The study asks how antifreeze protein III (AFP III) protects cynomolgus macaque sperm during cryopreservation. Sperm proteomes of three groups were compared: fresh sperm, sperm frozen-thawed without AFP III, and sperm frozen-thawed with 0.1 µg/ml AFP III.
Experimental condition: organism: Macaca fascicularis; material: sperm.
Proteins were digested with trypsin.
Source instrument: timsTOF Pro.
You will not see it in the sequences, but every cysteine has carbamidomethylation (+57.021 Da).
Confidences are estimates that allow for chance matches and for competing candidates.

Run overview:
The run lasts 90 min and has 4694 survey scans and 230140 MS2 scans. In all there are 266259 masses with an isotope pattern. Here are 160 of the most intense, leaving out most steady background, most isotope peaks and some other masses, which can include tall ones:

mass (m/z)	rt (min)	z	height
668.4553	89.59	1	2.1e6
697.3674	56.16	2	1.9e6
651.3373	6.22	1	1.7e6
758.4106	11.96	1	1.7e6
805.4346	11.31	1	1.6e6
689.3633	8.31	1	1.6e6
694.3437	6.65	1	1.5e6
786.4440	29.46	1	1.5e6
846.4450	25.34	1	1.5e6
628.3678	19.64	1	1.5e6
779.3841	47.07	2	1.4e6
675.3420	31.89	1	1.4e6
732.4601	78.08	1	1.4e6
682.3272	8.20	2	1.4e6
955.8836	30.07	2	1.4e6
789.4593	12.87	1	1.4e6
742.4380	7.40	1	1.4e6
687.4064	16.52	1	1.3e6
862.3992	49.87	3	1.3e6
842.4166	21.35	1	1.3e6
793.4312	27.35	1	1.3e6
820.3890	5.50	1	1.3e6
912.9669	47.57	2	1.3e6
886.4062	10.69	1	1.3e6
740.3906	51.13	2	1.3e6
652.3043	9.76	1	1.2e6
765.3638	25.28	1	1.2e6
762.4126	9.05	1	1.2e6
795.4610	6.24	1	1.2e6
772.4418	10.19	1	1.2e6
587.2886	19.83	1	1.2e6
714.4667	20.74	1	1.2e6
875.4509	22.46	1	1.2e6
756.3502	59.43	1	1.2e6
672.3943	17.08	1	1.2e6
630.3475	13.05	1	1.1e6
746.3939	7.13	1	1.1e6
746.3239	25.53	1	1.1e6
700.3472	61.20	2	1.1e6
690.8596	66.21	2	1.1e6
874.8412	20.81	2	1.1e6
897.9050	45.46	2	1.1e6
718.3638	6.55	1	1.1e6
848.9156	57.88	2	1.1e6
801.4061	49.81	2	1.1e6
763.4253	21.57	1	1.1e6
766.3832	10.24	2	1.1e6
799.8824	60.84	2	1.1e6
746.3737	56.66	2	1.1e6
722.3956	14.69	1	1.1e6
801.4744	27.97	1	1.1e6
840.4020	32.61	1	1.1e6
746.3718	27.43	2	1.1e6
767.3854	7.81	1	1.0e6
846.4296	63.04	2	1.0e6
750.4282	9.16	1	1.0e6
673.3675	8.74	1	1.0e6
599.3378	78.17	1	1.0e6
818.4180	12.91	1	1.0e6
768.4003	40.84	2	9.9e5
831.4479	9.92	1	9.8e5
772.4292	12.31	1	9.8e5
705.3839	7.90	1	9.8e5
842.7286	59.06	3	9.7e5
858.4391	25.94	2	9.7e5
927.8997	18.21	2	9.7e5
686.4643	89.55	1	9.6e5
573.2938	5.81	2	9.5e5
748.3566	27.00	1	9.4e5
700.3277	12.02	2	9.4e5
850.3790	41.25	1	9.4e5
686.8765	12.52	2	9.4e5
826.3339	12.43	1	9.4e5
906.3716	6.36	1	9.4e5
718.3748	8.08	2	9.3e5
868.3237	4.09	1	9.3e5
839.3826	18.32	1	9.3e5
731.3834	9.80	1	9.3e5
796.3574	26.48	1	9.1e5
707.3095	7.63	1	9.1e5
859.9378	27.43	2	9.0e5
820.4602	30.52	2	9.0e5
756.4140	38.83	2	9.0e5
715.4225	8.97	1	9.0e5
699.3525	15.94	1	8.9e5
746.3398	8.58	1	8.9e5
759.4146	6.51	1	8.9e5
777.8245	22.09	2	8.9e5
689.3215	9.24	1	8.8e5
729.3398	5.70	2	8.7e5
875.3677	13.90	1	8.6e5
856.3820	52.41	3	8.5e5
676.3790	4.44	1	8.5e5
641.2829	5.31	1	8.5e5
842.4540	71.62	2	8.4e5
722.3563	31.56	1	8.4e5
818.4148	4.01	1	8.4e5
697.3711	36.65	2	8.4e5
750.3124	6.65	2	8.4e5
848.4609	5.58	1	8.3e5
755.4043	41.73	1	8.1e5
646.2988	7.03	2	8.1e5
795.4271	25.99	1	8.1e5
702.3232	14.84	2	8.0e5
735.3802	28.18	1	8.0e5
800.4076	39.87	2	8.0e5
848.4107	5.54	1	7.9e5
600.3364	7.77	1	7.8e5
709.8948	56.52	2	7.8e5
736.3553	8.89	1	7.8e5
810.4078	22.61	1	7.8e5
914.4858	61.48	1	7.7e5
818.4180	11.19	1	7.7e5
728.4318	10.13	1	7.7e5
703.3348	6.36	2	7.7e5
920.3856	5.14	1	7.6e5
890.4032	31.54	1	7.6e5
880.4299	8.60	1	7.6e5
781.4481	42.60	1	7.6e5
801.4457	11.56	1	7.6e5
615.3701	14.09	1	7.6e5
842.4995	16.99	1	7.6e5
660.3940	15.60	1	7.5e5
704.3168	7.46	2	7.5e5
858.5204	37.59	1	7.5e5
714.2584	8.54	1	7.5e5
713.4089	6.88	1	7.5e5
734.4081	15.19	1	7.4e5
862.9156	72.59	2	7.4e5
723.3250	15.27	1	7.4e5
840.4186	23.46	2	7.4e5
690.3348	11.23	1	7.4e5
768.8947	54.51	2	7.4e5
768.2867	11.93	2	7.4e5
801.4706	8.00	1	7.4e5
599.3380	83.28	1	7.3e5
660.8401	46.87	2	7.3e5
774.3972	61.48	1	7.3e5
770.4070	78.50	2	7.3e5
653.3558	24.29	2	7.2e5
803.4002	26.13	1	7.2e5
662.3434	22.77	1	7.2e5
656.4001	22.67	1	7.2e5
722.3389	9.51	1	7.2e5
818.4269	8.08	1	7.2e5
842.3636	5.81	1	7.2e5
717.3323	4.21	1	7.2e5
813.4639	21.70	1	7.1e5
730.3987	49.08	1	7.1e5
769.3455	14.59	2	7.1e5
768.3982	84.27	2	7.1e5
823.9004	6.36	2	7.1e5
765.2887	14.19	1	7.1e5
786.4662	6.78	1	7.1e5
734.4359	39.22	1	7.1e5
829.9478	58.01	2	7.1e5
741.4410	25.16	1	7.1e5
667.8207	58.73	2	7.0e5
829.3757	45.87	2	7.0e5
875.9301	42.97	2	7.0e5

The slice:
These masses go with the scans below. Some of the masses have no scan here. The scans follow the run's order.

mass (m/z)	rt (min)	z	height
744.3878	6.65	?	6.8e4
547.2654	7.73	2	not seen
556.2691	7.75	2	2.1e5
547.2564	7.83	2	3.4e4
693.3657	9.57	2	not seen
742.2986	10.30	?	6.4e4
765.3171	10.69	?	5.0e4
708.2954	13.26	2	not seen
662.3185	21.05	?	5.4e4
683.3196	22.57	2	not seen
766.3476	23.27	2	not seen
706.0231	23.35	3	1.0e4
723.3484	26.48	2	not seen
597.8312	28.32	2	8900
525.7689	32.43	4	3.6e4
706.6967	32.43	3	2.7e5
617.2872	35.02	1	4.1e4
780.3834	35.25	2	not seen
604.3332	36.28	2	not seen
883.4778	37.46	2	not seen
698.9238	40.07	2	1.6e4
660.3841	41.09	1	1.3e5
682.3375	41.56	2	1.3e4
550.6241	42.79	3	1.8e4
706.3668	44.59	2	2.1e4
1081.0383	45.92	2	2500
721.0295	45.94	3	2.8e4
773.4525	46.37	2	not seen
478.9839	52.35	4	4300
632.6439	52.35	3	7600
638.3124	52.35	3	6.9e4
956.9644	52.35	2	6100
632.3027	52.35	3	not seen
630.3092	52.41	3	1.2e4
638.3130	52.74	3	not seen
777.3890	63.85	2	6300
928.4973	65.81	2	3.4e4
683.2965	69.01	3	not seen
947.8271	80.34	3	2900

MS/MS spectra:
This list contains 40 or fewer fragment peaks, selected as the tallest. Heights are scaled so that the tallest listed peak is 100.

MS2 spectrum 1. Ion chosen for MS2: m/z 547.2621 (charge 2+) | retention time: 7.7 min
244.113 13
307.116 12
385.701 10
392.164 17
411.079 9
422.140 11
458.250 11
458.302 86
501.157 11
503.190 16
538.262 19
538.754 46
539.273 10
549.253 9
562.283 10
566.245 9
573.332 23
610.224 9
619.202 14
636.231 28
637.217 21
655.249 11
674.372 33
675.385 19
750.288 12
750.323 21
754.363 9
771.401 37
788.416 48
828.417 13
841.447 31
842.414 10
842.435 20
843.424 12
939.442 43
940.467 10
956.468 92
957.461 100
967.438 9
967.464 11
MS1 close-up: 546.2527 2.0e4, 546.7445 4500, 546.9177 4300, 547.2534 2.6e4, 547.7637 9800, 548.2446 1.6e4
Assignments: [(458.30, "y4"), (573.33, "y5 +D"), (674.37, "y6 +T"), (788.42, "y7 +N"), (956.47, "y9 +D[Dehydrated]A"), (636.23, "b6"), (841.45, "y8-H2O"), (939.44, "y9-NH3"), (503.19, "b5-H2O"), (619.20, "b6-NH3"), (538.26, "p-H2O²⁺"), (538.75, "p-NH3²⁺")]
First choice: HD[Dehydrated]ANTDLIGR
Match confidence: 0.55
Close rivals: none

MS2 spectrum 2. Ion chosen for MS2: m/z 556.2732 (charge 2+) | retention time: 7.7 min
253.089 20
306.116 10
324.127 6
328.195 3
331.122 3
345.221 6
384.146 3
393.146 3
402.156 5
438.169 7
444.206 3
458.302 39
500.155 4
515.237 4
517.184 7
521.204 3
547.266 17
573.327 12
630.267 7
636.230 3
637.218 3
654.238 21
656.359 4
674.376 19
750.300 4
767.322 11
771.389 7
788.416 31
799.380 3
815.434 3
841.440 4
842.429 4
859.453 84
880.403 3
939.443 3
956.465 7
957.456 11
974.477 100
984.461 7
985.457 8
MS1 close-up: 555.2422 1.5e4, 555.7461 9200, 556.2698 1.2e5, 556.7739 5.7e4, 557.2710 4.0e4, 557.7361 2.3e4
Assignments: [(345.22, "y3 +IGR"), (458.30, "y4 +L"), (573.33, "y5 +D"), (674.38, "y6 +T"), (788.42, "y7 +N"), (859.45, "y8 +A"), (974.48, "y9 +D"), (253.09, "b2 +HD"), (324.13, "b3 +A"), (438.17, "b4 +N"), (654.24, "b6 +TD"), (767.32, "b7 +L"), (880.40, "b8 +I"), (328.20, "y3-NH3"), (656.36, "y6-H2O"), (771.39, "y7-NH3"), (841.44, "y8-H2O"), (842.43, "y8-NH3"), (956.47, "y9-H2O"), (957.46, "y9-NH3"), (306.12, "b3-H2O"), (521.20, "b5-H2O"), (636.23, "b6-H2O"), (637.22, "b6-NH3"), (750.30, "b7-NH3"), (547.27, "p-H2O²⁺"), (331.12, "int NTD"), (402.16, "int DANT"), (444.21, "int NTDL")]
First choice: HDANTDLIGR
Match confidence: 0.99
Close rivals: none

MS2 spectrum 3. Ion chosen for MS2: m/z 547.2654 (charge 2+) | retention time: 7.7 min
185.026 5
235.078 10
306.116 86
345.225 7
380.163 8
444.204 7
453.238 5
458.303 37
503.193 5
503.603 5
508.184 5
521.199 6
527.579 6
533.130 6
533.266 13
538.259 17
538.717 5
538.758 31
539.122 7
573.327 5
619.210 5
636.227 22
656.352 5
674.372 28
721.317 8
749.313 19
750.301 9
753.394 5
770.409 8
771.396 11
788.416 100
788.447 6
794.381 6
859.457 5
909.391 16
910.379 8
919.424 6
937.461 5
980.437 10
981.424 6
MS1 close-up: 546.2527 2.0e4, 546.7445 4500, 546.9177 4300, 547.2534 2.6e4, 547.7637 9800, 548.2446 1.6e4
Compared with scan 2, the neutral mass is about 18.02 Da lighter. Recurring here: that scan's y3, y4, y5, y6, y7 and y8. Shifted by that mass: scan 2's b2 to 235.08, b3 to 306.12, b6 to 636.23, b7 to 749.31.
Assignments: [(345.23, "y3 +IGR"), (458.30, "y4 +L"), (573.33, "y5 +D"), (674.37, "y6 +T"), (788.42, "y7 +N"), (859.46, "y8 +A"), (235.08, "b2 +HD[Dehydrated]"), (306.12, "b3 +A"), (521.20, "b5 +NT"), (636.23, "b6 +D"), (749.31, "b7 +L"), (919.42, "b9 +IG"), (656.35, "y6-H2O"), (770.41, "y7-H2O"), (771.40, "y7-NH3"), (503.19, "b5-H2O"), (619.21, "b6-NH3"), (721.32, "a7"), (538.26, "p-H2O²⁺"), (538.76, "p-NH3²⁺"), (444.20, "int NTDL")]
First choice: HD[Dehydrated]ANTDLIGR
Match confidence: 0.85
Close rivals: none

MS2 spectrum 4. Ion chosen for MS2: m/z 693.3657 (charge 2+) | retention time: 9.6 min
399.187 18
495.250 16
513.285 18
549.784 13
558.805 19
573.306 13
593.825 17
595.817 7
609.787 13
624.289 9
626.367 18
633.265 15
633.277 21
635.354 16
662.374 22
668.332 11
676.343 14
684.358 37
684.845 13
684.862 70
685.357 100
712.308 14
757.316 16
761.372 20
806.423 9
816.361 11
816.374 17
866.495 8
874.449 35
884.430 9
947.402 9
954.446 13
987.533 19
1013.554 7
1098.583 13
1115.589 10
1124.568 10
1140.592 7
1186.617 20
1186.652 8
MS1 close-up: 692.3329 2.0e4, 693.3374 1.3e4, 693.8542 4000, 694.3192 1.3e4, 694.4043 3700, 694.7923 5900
Assignments: [(633.28, "y5"), (761.37, "y6 +K"), (874.45, "y7 +L"), (987.53, "y8 +L"), (1115.59, "y9 +Q"), (1186.65, "y10 +A"), (593.83, "y10²⁺"), (399.19, "b4"), (1140.59, "b10"), (1098.58, "y9-NH3"), (549.78, "y9-NH3²⁺"), (495.25, "b5-NH3"), (684.36, "p-H2O²⁺"), (684.86, "p-NH3²⁺")]
First choice: QAAQLLKEEEAR
Match confidence: 0.99
Close rivals: none

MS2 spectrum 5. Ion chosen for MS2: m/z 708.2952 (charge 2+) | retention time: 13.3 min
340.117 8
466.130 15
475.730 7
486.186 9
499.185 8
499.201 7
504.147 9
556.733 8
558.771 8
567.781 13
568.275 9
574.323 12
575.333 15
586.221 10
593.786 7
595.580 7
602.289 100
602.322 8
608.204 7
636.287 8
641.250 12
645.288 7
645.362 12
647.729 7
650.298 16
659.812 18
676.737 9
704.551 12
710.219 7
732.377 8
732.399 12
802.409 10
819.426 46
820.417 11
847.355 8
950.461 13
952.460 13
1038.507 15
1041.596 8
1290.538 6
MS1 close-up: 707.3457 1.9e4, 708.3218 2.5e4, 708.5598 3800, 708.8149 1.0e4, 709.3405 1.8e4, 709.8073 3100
Assignments: [(574.32, "y5"), (645.36, "y6 +A"), (732.40, "y7 +S"), (819.43, "y8 +S"), (950.46, "y9 +M"), (475.73, "y9²⁺"), (567.78, "y11²⁺ +PS"), (466.13, "b5"), (802.41, "y8-NH3"), (558.77, "y11-H2O²⁺"), (602.29, "y12-H3PO4²⁺"), (499.20, "b6-H3PO4"), (586.22, "b7-H3PO4")]
First choice: GGS[Phospho]PSMSSAQVATR
Match confidence: 0.85
Close rivals: GGSPS[Phospho]MSSAQVATR, probability 0.10

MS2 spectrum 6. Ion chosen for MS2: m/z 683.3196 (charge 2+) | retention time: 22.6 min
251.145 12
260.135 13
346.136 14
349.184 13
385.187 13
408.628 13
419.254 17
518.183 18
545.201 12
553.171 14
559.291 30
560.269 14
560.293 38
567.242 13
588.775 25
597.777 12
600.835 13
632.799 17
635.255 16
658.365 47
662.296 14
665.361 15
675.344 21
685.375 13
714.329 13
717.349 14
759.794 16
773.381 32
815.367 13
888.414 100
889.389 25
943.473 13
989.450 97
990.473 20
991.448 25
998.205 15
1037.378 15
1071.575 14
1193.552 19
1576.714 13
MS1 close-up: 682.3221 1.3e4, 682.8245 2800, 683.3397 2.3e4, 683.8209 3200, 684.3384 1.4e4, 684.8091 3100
Assignments: [(559.29, "y5"), (658.37, "y6 +V"), (773.38, "y7 +D"), (888.41, "y8 +D"), (989.45, "y9 +T"), (1193.55, "y11 +GF"), (632.80, "y12²⁺ +A"), (560.27, "y10-NH3²⁺"), (588.78, "y11-NH3²⁺")]
First choice: TAGFTDDVGAFHK
Match confidence: 0.99
Close rivals: none

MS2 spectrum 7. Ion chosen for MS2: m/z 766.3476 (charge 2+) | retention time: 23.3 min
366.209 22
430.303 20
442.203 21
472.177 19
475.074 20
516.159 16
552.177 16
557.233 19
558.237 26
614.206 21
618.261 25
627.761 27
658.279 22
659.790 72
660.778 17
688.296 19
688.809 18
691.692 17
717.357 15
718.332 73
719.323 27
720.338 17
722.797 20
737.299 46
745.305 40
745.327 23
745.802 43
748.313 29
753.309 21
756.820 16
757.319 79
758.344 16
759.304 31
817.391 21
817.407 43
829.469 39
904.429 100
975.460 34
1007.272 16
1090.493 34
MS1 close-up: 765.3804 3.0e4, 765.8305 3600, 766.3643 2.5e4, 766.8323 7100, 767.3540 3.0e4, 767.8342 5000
Assignments: [(718.33, "y6"), (817.41, "y7 +V"), (904.43, "y8 +S"), (975.46, "y9 +A"), (1090.49, "y10 +D"), (659.79, "y12²⁺ +PM"), (688.30, "y13²⁺ +G"), (442.20, "b5"), (557.23, "b6 +D")]
First choice: VGGPMDASVEEEGVR
Match confidence: 0.90
Close rivals: none

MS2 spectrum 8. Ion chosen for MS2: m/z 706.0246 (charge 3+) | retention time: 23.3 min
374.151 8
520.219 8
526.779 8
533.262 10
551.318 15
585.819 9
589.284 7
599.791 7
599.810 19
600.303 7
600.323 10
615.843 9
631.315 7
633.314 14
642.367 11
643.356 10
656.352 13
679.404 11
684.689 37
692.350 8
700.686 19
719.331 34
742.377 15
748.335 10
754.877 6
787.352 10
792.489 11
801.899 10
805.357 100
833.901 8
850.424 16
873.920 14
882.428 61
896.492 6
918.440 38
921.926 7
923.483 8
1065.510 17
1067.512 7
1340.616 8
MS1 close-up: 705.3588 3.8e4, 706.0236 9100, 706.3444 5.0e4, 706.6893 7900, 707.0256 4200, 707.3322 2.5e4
Assignments: [(633.31, "y5"), (748.34, "y6 +D"), (805.36, "y7 +G"), (918.44, "y8 +L"), (1065.51, "y9 +F"), (533.26, "y9²⁺"), (1340.62, "y11 +M[Oxidation]Q"), (719.33, "y12²⁺ +P"), (833.90, "y14²⁺ +TK"), (882.43, "y15²⁺ +P"), (631.32, "y16³⁺ +K"), (551.32, "b5"), (679.40, "b6 +K"), (923.48, "b8 +PM[Oxidation]"), (599.81, "b10²⁺ +QF"), (656.35, "b11²⁺ +L"), (742.38, "b13²⁺ +GD"), (921.93, "b16²⁺ +EET"), (787.35, "y7-H2O"), (801.90, "y14-CH4SO²⁺"), (850.42, "y15-CH4SO²⁺"), (873.92, "y15-NH3²⁺"), (684.69, "p-CH4SO³⁺"), (520.22, "int PM[Oxidation]QF")]
First choice: [Glu->pyro-Glu]-ELKPTKPM[Oxidation]QFLGDEETVR
Match confidence: 0.70
Close rivals: none

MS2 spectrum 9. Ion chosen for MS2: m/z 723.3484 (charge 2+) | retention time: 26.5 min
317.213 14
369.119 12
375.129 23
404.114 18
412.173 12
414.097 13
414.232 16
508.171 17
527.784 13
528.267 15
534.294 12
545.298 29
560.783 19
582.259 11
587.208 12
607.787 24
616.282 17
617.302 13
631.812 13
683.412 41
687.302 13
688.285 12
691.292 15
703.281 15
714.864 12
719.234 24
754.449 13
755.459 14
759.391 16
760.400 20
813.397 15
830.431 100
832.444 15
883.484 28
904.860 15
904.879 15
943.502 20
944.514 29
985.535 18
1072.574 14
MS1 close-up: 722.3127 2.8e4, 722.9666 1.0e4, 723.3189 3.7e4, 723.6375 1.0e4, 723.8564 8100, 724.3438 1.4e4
Assignments: [(317.21, "y3 +IGK"), (545.30, "y5 +NN"), (759.39, "y7 +DV"), (830.43, "y8 +A"), (943.50, "y9 +L"), (375.13, "b3 +VDC"), (616.28, "b5 +QL"), (687.30, "b6 +A"), (414.23, "y4-NH3"), (528.27, "y5-NH3"), (813.40, "y8-NH3"), (527.78, "y10-NH3²⁺"), (607.79, "y11-NH3²⁺")]
First choice: VDCQLADVNNIGK
Match confidence: 0.75
Close rivals: none

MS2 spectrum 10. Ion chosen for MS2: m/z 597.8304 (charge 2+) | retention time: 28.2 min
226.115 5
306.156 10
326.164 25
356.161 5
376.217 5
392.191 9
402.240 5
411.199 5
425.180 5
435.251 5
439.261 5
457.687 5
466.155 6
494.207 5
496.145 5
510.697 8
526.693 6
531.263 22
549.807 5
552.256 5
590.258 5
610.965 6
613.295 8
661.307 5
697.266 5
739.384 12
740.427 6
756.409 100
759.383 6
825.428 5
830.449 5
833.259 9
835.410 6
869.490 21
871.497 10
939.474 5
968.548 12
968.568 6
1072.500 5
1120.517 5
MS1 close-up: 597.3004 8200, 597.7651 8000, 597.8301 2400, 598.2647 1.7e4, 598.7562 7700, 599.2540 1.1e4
Assignments: [(306.16, "y2 +MR"), (531.26, "y4 +PQ"), (756.41, "y6 +PK"), (869.49, "y7 +L"), (435.25, "y7²⁺"), (968.57, "y8 +V"), (326.16, "b3 +PEV"), (739.38, "y6-NH3"), (871.50, "b8-H2O"), (226.12, "int PQ")]
First choice: PEVLPKPQMR
Match confidence: 0.99
Close rivals: none

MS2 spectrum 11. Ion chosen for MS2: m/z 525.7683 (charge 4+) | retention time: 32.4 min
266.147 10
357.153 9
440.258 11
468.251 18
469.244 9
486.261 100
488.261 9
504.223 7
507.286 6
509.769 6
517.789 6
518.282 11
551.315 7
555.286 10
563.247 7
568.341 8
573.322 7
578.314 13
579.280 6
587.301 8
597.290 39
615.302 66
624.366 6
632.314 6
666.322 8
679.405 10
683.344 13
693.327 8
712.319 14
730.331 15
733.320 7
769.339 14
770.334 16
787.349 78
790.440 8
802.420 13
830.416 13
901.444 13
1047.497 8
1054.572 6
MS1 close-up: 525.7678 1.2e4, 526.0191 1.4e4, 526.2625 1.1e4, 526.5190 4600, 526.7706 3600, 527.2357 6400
Assignments: no assignments
First choice: no reliable match

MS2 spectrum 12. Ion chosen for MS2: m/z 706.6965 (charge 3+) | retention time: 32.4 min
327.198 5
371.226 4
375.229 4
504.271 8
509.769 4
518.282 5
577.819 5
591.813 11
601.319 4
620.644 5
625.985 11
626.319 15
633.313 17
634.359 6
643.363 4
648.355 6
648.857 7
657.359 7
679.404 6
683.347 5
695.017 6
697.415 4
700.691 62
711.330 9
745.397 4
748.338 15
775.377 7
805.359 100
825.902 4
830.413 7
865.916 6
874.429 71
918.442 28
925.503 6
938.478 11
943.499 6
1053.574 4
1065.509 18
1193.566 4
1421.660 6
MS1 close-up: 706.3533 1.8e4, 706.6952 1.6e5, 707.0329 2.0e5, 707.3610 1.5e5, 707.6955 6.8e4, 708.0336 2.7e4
Assignments: [(375.23, "y3 +TVR"), (504.27, "y4 +E"), (633.31, "y5 +E"), (748.34, "y6 +D"), (805.36, "y7 +G"), (918.44, "y8 +L"), (1065.51, "y9 +F"), (1193.57, "y10 +Q"), (1421.66, "y12 +PM"), (711.33, "y12²⁺"), (775.38, "y13²⁺ +K"), (825.90, "y14²⁺ +T"), (874.43, "y15²⁺ +P"), (938.48, "y16²⁺ +K"), (625.99, "y16³⁺"), (371.23, "b3 +ELK"), (697.42, "b6 +PTK"), (925.50, "b8 +PM"), (1053.57, "b9 +Q"), (657.36, "b11²⁺ +FL"), (865.92, "y15-NH3²⁺"), (679.40, "b6-H2O"), (518.28, "b9-H2O²⁺"), (591.81, "b10-H2O²⁺"), (648.36, "b11-H2O²⁺"), (700.69, "p-H2O³⁺"), (327.20, "int KPT"), (683.35, "int PTKPMQ"), (626.32, "y16³⁺ isotope"), (648.86, "b11-H2O²⁺ isotope")]
First choice: ELKPTKPMQFLGDEETVR
Match confidence: 0.99
Close rivals: none

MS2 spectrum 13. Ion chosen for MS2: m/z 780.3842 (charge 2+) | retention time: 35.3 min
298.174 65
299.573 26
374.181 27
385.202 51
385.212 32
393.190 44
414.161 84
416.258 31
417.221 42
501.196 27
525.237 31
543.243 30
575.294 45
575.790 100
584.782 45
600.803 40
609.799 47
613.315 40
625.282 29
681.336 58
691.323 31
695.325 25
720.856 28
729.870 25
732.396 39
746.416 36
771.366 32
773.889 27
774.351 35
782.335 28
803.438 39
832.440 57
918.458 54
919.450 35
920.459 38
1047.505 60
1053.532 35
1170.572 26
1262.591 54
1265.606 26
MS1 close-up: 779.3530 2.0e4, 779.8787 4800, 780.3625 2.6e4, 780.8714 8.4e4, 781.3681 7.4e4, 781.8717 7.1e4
Assignments: [(732.40, "y6"), (803.44, "y7 +A"), (918.46, "y8 +D"), (1047.51, "y9 +E"), (1262.59, "y11 +SQ"), (681.34, "y12²⁺ +V"), (729.87, "y13²⁺ +P"), (298.17, "b3 +TPV"), (385.21, "b4 +S"), (374.18, "y3-H2O"), (720.86, "y13-H2O²⁺"), (625.28, "b6-NH3"), (771.37, "p-H2O²⁺")]
First choice: TPVSQEDALNLMNK
Match confidence: 0.99
Close rivals: none

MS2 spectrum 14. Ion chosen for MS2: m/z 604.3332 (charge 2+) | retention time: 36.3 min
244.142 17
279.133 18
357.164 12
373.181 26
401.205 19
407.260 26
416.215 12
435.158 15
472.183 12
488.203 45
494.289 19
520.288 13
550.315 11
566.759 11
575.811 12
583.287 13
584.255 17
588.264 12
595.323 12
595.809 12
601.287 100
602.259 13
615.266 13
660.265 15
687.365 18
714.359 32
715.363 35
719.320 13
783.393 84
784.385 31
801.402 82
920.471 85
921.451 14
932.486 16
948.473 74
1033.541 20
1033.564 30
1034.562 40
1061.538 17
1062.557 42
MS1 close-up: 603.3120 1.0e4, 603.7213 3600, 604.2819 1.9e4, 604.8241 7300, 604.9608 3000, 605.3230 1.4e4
Assignments: [(407.26, "y3 +FIK"), (494.29, "y4 +S"), (244.14, "b2 +RS"), (373.18, "b3 +E"), (488.20, "b4 +D"), (601.29, "b5 +I"), (714.36, "b6 +I"), (801.40, "b7 +S"), (401.21, "b7²⁺"), (948.47, "b8 +F"), (1061.54, "b9 +I"), (1033.56, "y9-H2O"), (583.29, "b5-H2O"), (584.26, "b5-NH3"), (783.39, "b7-H2O"), (784.39, "b7-NH3"), (920.47, "a8"), (595.32, "p-H2O²⁺"), (595.81, "p-NH3²⁺")]
First choice: RSEDIISFIK
Match confidence: 0.99
Close rivals: none

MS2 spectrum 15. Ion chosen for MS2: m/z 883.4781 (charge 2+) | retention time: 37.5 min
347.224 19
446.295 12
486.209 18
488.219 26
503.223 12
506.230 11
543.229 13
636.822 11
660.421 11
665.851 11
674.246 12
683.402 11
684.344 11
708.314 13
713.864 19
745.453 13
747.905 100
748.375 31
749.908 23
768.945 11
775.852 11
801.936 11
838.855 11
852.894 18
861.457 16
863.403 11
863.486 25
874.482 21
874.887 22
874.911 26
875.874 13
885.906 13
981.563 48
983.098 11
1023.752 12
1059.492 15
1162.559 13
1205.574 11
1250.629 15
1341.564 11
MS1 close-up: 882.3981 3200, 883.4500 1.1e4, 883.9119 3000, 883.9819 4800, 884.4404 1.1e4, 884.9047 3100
Assignments: [(347.22, "y3 +TVK"), (446.30, "y4 +V"), (660.42, "y6 +TL"), (981.56, "y9 +PHS"), (747.91, "y14²⁺"), (874.48, "p-H2O²⁺")]
First choice: GLTPSLSEPHSTLVTVK
Match confidence: 0.85
Close rivals: none

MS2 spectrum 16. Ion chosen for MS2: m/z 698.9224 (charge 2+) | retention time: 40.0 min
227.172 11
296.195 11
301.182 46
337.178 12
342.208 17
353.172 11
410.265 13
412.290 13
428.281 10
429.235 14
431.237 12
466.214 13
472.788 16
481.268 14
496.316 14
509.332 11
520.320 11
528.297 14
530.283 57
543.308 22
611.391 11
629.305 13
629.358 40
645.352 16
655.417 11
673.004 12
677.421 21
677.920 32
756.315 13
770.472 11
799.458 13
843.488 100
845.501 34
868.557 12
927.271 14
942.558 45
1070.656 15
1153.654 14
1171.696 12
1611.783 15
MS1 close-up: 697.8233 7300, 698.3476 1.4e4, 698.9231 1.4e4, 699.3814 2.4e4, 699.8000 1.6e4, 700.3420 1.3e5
Assignments: [(301.18, "y3 +PGK"), (530.28, "y6 +SAA"), (629.36, "y7 +V"), (843.49, "y9 +TL"), (655.42, "b6")]
First choice: VLGK[Carbamyl]ITLVSAAPGK
Match confidence: 0.40
Close rivals: none

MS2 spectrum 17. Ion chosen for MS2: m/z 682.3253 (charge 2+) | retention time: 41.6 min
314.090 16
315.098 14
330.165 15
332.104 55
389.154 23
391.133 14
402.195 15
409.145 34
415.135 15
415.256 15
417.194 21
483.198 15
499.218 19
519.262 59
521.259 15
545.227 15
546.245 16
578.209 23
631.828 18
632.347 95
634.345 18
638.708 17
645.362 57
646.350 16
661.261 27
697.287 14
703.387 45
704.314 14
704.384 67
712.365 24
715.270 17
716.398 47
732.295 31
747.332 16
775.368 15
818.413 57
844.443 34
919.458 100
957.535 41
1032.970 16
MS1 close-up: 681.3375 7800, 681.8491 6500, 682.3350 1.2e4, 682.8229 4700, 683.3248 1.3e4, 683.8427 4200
Assignments: [(519.26, "y4"), (632.35, "y5 +I"), (703.39, "y6 +A"), (818.41, "y7 +D"), (919.46, "y8 +T"), (332.10, "b3 +TDD"), (546.25, "b5 +LT"), (661.26, "b6 +D"), (732.30, "b7 +A"), (389.15, "y3-NH3"), (314.09, "b3-H2O"), (330.17, "int DLT")]
First choice: TDDLTDAIICAR
Match confidence: 0.99
Close rivals: none

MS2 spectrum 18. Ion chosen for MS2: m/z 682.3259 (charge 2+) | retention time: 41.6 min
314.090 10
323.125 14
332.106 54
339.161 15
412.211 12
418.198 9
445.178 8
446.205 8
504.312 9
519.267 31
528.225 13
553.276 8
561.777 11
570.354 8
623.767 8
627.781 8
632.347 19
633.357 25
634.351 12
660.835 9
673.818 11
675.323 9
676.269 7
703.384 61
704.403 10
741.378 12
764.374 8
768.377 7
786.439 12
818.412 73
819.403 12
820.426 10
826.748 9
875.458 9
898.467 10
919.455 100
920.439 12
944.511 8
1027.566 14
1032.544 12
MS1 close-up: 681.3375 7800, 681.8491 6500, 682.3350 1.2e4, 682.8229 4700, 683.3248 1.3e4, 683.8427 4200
The same precursor as scan 17 and at about the same time. Shared peaks include that scan's b3, y4, y5, y6, y7 and y8.
Assignments: [(519.27, "y4"), (632.35, "y5 +I"), (703.38, "y6 +A"), (818.41, "y7 +D"), (919.46, "y8 +T"), (1032.54, "y9 +L"), (332.11, "b3 +TDD"), (314.09, "b3-H2O"), (528.23, "b5-H2O"), (673.82, "p-NH3²⁺")]
First choice: TDDLTDAIICAR
Match confidence: 0.99
Close rivals: none

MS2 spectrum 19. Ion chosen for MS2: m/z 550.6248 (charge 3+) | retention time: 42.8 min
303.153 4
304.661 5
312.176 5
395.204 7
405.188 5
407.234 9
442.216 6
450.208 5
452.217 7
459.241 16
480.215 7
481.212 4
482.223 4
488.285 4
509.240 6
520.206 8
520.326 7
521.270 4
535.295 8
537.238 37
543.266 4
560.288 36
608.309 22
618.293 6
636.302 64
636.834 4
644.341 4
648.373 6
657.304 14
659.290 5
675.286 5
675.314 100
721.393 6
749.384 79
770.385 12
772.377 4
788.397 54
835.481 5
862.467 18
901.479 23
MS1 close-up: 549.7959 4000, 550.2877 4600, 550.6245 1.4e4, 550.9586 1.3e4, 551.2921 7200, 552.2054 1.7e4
Assignments: [(312.18, "y2 +HR"), (459.24, "y3 +F"), (560.29, "y4 +T"), (675.31, "y5 +D"), (788.40, "y6 +L"), (901.48, "y7 +L"), (480.22, "b4"), (537.24, "b5 +G"), (636.30, "b6 +V"), (749.38, "b7 +L"), (862.47, "b8 +L"), (488.29, "b9²⁺ +L"), (442.22, "y3-NH3"), (543.27, "y4-NH3"), (657.30, "y5-H2O"), (770.39, "y6-H2O"), (520.21, "b5-NH3"), (618.29, "b6-H2O"), (452.22, "a4"), (509.24, "a5"), (608.31, "a6"), (721.39, "a7"), (407.23, "int HGVL")]
First choice: DVQHGVLLLDTFHR
Match confidence: 0.99
Close rivals: none

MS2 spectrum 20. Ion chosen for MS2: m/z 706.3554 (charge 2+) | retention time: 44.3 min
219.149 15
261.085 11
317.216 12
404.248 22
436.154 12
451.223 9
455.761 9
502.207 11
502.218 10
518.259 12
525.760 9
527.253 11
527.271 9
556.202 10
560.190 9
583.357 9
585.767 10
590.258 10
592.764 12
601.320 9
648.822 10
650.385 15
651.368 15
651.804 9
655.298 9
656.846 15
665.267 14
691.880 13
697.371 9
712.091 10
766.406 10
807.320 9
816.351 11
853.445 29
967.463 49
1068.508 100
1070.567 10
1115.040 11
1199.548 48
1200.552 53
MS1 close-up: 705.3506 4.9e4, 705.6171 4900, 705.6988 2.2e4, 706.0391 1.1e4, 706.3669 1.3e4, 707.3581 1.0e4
Assignments: [(317.22, "y3 +AVK"), (404.25, "y4 +S"), (650.39, "y6 +FV"), (967.46, "y9 +DSD"), (1068.51, "y10 +T"), (1199.55, "y11 +M"), (525.76, "y10-H2O²⁺"), (1200.55, "y11 isotope")]
First choice: VLMTDSDFVSAVK
Match confidence: 0.99
Close rivals: none

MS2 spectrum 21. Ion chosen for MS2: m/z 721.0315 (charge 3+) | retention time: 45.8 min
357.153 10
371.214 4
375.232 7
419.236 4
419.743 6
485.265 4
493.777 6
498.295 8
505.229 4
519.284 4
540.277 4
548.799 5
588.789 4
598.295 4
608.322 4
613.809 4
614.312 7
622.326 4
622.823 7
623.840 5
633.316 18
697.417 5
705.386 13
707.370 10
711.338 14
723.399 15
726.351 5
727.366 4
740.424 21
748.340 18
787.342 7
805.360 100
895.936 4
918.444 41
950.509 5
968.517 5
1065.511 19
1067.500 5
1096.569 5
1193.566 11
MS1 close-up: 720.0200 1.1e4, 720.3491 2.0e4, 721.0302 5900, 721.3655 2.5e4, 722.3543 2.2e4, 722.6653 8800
Against scan 12, this peptide measures about 43.01 Da heavier. Shared peaks include scan 12's y3, y5, y6, y7, y8, y9, y10 and y12²⁺. Moved by the same mass, divided by the ion's charge: that scan's b6 to 740.42, b8 to 968.52, b9 to 1096.57, y15²⁺ to 895.94.
Assignments: [(375.23, "y3 +TVR"), (633.32, "y5 +EE"), (748.34, "y6 +D"), (805.36, "y7 +G"), (918.44, "y8 +L"), (1065.51, "y9 +F"), (1193.57, "y10 +Q"), (711.34, "y12²⁺ +PM"), (895.94, "y15²⁺ +PTK[Carbamyl]"), (740.42, "b6"), (419.24, "b7²⁺ +P"), (968.52, "b8 +M"), (1096.57, "b9 +Q"), (622.33, "b10²⁺ +F"), (707.37, "b12²⁺ +LG"), (787.34, "y7-H2O"), (723.40, "b6-NH3"), (950.51, "b8-H2O"), (540.28, "b9-NH3²⁺"), (613.81, "b10-NH3²⁺"), (357.15, "int PMQ"), (598.30, "int PTK[Carbamyl]PM"), (726.35, "int PTK[Carbamyl]PMQ")]
First choice: ELKPTK[Carbamyl]PMQFLGDEETVR
Match confidence: 0.90
Close rivals: none

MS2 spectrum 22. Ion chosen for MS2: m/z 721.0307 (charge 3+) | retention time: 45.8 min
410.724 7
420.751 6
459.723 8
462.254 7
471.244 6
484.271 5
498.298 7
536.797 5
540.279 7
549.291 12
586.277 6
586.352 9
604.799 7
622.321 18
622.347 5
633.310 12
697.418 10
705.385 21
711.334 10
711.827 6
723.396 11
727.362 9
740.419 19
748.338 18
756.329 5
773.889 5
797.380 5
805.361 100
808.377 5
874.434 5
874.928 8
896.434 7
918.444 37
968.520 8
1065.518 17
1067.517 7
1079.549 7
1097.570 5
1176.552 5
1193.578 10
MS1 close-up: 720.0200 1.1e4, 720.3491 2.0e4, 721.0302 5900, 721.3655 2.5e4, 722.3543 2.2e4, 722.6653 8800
Assignments: [(633.31, "y5"), (748.34, "y6 +D"), (805.36, "y7 +G"), (918.44, "y8 +L"), (459.72, "y8²⁺"), (1065.52, "y9 +F"), (1193.58, "y10 +Q"), (711.33, "y12²⁺ +PM"), (740.42, "b6"), (968.52, "b8 +PM"), (622.32, "b10²⁺ +QF"), (1176.55, "y10-NH3"), (723.40, "b6-NH3"), (410.72, "b7-NH3²⁺"), (1079.55, "b9-NH3"), (540.28, "b9-NH3²⁺"), (498.30, "int KPTK[Carbamyl]")]
First choice: ELKPTK[Carbamyl]PMQFLGDEETVR
Match confidence: 0.25
Close rivals: ELK[Carbamyl]PTKPMQFLGDEETVR, probability 0.10

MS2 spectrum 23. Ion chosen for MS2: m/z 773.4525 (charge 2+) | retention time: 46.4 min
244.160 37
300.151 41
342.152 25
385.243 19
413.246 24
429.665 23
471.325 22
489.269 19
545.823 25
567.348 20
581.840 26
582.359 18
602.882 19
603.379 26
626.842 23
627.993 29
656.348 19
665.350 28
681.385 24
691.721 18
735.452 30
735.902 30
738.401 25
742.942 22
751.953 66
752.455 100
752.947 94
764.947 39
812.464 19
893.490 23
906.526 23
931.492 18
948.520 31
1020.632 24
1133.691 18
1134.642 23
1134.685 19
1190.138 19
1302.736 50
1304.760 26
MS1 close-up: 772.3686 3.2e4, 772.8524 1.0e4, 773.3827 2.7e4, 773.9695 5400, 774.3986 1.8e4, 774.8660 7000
Assignments: [(735.45, "y6"), (1133.69, "y9 +NLK[Carbamyl]"), (567.35, "y9²⁺"), (300.15, "b3 +ALD"), (413.25, "b4 +L"), (948.52, "b8"), (1302.74, "b11 +QIL"), (931.49, "b8-NH3"), (385.24, "a4"), (764.95, "p-NH3²⁺"), (1134.69, "y9 isotope")]
First choice: ALDLNLK[Carbamyl]HQILPK
Match confidence: 0.30
Close rivals: none

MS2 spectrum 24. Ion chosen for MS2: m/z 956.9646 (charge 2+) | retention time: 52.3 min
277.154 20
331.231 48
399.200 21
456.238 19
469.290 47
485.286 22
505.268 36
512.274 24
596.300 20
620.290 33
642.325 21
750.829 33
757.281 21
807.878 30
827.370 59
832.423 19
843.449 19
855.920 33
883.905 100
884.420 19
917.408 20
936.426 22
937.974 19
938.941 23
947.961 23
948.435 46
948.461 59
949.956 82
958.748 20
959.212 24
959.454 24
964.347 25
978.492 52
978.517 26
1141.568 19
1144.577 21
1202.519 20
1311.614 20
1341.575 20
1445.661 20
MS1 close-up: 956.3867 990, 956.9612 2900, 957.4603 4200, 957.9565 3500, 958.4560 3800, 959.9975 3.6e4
Assignments: [(331.23, "y3 +ALK"), (978.52, "y8"), (1141.57, "y9 +Y"), (807.88, "y13²⁺"), (512.27, "b5"), (1445.66, "b12"), (827.37, "b14²⁺ +HA"), (883.91, "b15²⁺ +L"), (855.92, "y14-NH3²⁺"), (917.41, "b8-H2O"), (947.96, "p-H2O²⁺"), (948.46, "p-NH3²⁺"), (456.24, "int LNVE")]
First choice: NALNVEMYHEIMHALK
Match confidence: 0.99
Close rivals: none

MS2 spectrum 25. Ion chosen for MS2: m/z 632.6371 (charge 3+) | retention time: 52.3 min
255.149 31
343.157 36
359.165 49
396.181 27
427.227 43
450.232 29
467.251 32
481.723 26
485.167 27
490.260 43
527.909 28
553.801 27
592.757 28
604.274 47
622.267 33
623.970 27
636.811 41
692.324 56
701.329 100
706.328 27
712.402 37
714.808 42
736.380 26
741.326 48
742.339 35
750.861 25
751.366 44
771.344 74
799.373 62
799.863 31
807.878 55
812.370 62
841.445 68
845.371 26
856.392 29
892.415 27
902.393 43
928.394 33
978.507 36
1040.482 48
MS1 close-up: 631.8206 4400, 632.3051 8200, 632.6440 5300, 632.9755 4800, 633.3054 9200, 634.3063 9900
Assignments: [(712.40, "y6"), (841.45, "y7 +E"), (978.51, "y8 +H"), (636.81, "y10²⁺ +MY"), (701.33, "y11²⁺ +E"), (750.86, "y12²⁺ +V"), (799.37, "y13²⁺ +N[Ammonia-loss]"), (396.18, "b4"), (592.76, "b10²⁺"), (714.81, "b12²⁺ +IM"), (692.32, "y11-H2O²⁺"), (742.34, "y12-NH3²⁺"), (751.37, "y12²⁺ isotope")]
First choice: NALN[Ammonia-loss]VEMYHEIMHALK
Match confidence: 0.40
Close rivals: N[Ammonia-loss]ALNVEMYHEIMHALK, probability 0.35

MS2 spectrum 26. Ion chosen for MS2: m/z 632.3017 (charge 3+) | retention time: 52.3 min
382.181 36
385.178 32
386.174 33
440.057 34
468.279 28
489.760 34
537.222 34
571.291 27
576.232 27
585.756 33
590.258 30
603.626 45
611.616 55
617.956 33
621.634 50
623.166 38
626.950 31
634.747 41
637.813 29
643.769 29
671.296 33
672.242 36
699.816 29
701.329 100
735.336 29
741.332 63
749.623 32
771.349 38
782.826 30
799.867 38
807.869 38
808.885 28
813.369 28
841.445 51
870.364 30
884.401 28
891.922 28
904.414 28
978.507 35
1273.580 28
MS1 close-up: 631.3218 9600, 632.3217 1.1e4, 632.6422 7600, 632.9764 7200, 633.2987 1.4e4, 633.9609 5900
Assignments: no assignments
First choice: not identified

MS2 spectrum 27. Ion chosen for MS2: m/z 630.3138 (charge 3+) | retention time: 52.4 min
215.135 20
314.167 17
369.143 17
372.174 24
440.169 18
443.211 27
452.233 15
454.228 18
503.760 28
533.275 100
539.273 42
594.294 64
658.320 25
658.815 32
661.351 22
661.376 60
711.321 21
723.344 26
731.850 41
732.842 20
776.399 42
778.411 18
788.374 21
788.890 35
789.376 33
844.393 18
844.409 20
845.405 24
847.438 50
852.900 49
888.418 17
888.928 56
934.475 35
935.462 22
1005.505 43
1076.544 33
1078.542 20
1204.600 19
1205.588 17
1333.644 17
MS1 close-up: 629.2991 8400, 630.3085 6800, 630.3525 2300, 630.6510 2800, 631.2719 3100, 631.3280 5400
Assignments: [(533.28, "y4"), (661.38, "y5 +K"), (776.40, "y6 +D"), (847.44, "y7 +A"), (934.48, "y8 +S"), (1005.51, "y9 +A"), (1076.54, "y10 +A"), (1204.60, "y11 +Q"), (1333.64, "y12 +E"), (731.85, "y13²⁺ +E"), (788.37, "y14²⁺ +L"), (852.90, "y15²⁺ +E"), (888.42, "y16²⁺ +A"), (314.17, "b3 +LAE"), (594.29, "y11-NH3²⁺"), (658.32, "y12-H2O²⁺"), (658.82, "y12-NH3²⁺"), (723.34, "y13-NH3²⁺"), (844.39, "y15-NH3²⁺"), (372.17, "int ELE"), (443.21, "int AELE")]
First choice: LAELEEQAASADKPNFR
Match confidence: 0.99
Close rivals: none

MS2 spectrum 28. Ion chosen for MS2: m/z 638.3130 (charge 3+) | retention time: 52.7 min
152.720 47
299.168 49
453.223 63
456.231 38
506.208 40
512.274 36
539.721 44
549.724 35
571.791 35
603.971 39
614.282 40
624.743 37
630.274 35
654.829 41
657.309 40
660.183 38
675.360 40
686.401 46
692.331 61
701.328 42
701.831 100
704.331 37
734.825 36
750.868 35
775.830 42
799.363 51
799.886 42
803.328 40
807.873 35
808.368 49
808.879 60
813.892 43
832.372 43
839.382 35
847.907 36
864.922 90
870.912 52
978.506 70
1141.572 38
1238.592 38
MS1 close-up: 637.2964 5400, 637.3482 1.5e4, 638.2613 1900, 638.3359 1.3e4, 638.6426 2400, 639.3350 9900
Same neutral mass as scan 24, in a different charge state and at about the same time. Recurring here: scan 24's b5, y8, y9 and y13²⁺.
Assignments: [(978.51, "y8"), (1141.57, "y9 +Y"), (701.33, "y11²⁺ +EM"), (750.87, "y12²⁺ +V"), (807.87, "y13²⁺ +N"), (299.17, "b3 +NAL"), (512.27, "b5 +NV"), (692.33, "y11-H2O²⁺"), (799.36, "y13-NH3²⁺"), (453.22, "int IMHA"), (808.37, "y13²⁺ isotope")]
First choice: NALNVEMYHEIMHALK
Match confidence: 0.90
Close rivals: none

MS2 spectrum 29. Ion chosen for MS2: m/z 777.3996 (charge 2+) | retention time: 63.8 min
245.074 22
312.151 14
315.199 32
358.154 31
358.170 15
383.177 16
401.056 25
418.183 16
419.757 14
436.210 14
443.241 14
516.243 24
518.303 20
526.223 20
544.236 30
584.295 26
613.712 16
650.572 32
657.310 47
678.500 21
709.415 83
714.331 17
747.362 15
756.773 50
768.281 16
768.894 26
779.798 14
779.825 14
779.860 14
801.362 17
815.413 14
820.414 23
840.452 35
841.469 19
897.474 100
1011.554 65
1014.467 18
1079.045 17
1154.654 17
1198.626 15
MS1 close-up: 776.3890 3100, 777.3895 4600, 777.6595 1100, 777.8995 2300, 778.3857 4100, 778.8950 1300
Assignments: [(315.20, "y3 +PAK"), (709.42, "y7"), (840.45, "y8 +M"), (897.47, "y9 +G"), (245.07, "b2 +ED"), (358.15, "b3 +I"), (544.24, "b4 +W"), (657.31, "b5 +L"), (714.33, "b6 +G"), (526.22, "b4-H2O"), (768.89, "p-NH3²⁺")]
First choice: EDIWLGMPSPIPAK
Match confidence: 0.99
Close rivals: none

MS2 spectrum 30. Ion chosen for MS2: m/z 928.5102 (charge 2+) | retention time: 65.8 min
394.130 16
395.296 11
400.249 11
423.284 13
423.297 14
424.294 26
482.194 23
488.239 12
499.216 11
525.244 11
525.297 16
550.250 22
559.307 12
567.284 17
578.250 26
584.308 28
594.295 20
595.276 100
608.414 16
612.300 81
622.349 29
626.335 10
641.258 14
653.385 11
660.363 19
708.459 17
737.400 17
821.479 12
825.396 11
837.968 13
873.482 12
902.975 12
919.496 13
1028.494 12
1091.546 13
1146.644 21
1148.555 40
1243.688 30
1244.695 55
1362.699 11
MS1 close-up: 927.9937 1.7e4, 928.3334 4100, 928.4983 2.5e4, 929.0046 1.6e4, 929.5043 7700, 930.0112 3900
Assignments: [(612.30, "y5"), (1362.70, "y11"), (594.30, "y5-H2O"), (595.28, "y5-NH3"), (919.50, "p-H2O²⁺"), (423.30, "int IPVI")]
First choice: AIPVIQYLKAFSSYQK
Match confidence: 0.40
Close rivals: VGIQLPEVELSVSTKKE, probability 0.10

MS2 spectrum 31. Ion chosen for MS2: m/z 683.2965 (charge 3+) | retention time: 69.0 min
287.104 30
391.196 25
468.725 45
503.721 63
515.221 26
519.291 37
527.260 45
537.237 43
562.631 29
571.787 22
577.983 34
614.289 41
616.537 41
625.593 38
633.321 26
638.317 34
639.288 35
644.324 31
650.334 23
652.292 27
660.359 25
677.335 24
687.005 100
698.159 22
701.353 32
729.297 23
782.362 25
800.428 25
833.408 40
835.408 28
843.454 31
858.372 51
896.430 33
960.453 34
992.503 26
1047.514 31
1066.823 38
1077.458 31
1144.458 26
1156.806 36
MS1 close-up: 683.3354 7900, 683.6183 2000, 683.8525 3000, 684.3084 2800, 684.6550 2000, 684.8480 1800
Assignments: [(519.29, "y4"), (650.33, "y5 +M"), (391.20, "y6²⁺ +M"), (515.22, "b4"), (614.29, "b5 +V"), (858.37, "b7-H2O")]
First choice: FTHEVDFEDFMMPFQK
Match confidence: 0.90
Close rivals: none

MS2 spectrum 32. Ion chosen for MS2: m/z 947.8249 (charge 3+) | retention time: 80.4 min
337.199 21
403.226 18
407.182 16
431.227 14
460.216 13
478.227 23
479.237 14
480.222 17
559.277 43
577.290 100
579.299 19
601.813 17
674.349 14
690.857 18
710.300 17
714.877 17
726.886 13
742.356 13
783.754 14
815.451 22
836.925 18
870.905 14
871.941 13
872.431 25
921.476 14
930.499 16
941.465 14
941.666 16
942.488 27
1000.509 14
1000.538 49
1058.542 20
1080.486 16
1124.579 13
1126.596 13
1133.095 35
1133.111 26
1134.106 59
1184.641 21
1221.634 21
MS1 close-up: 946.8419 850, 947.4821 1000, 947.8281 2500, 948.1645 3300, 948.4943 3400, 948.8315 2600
Assignments: [(403.23, "y4"), (815.45, "y8"), (1000.54, "y10 +AN"), (1133.11, "y22²⁺"), (478.23, "b5"), (577.29, "b6 +V"), (674.35, "b7 +P"), (1058.54, "b11"), (1124.58, "y22-NH3²⁺"), (460.22, "b5-H2O"), (559.28, "b6-H2O"), (941.47, "b10-H2O")]
First choice: VAGSYVPPSTVLQQIDSVANADIINAAK
Match confidence: 0.90
Close rivals: none

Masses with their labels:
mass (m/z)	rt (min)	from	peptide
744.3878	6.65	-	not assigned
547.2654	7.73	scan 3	HD[Dehydrated]ANTDLIGR
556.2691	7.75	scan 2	HDANTDLIGR
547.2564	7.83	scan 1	HD[Dehydrated]ANTDLIGR (uncertain)
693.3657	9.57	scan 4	QAAQLLKEEEAR
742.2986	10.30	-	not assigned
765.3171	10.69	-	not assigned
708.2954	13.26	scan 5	GGS[Phospho]PSMSSAQVATR (site uncertain)
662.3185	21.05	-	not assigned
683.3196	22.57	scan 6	TAGFTDDVGAFHK
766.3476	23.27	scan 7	VGGPMDASVEEEGVR
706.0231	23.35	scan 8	[Glu->pyro-Glu]-ELKPTKPM[Oxidation]QFLGDEETVR (uncertain)
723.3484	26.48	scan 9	VDCQLADVNNIGK (uncertain)
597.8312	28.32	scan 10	PEVLPKPQMR
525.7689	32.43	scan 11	not assigned
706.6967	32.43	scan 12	ELKPTKPMQFLGDEETVR
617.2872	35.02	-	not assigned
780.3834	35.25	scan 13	TPVSQEDALNLMNK
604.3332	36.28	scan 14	RSEDIISFIK
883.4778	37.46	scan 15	GLTPSLSEPHSTLVTVK
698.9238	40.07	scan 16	VLGK[Carbamyl]ITLVSAAPGK (only a guess)
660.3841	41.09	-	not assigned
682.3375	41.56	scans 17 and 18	TDDLTDAIICAR
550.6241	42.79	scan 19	DVQHGVLLLDTFHR
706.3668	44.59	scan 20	VLMTDSDFVSAVK
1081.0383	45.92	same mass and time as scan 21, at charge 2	ELKPTK[Carbamyl]PMQFLGDEETVR
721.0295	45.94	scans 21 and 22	ELKPTK[Carbamyl]PMQFLGDEETVR
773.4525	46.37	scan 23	ALDLNLK[Carbamyl]HQILPK (only a guess)
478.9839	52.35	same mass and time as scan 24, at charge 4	NALNVEMYHEIMHALK
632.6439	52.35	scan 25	NALN[Ammonia-loss]VEMYHEIMHALK (only a guess)
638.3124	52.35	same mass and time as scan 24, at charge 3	NALNVEMYHEIMHALK
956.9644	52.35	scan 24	NALNVEMYHEIMHALK
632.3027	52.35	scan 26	not assigned
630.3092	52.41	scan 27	LAELEEQAASADKPNFR
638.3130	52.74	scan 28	NALNVEMYHEIMHALK
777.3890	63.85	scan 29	EDIWLGMPSPIPAK
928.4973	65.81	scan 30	AIPVIQYLKAFSSYQK (only a guess)
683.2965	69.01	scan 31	FTHEVDFEDFMMPFQK
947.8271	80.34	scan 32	VAGSYVPPSTVLQQIDSVANADIINAAK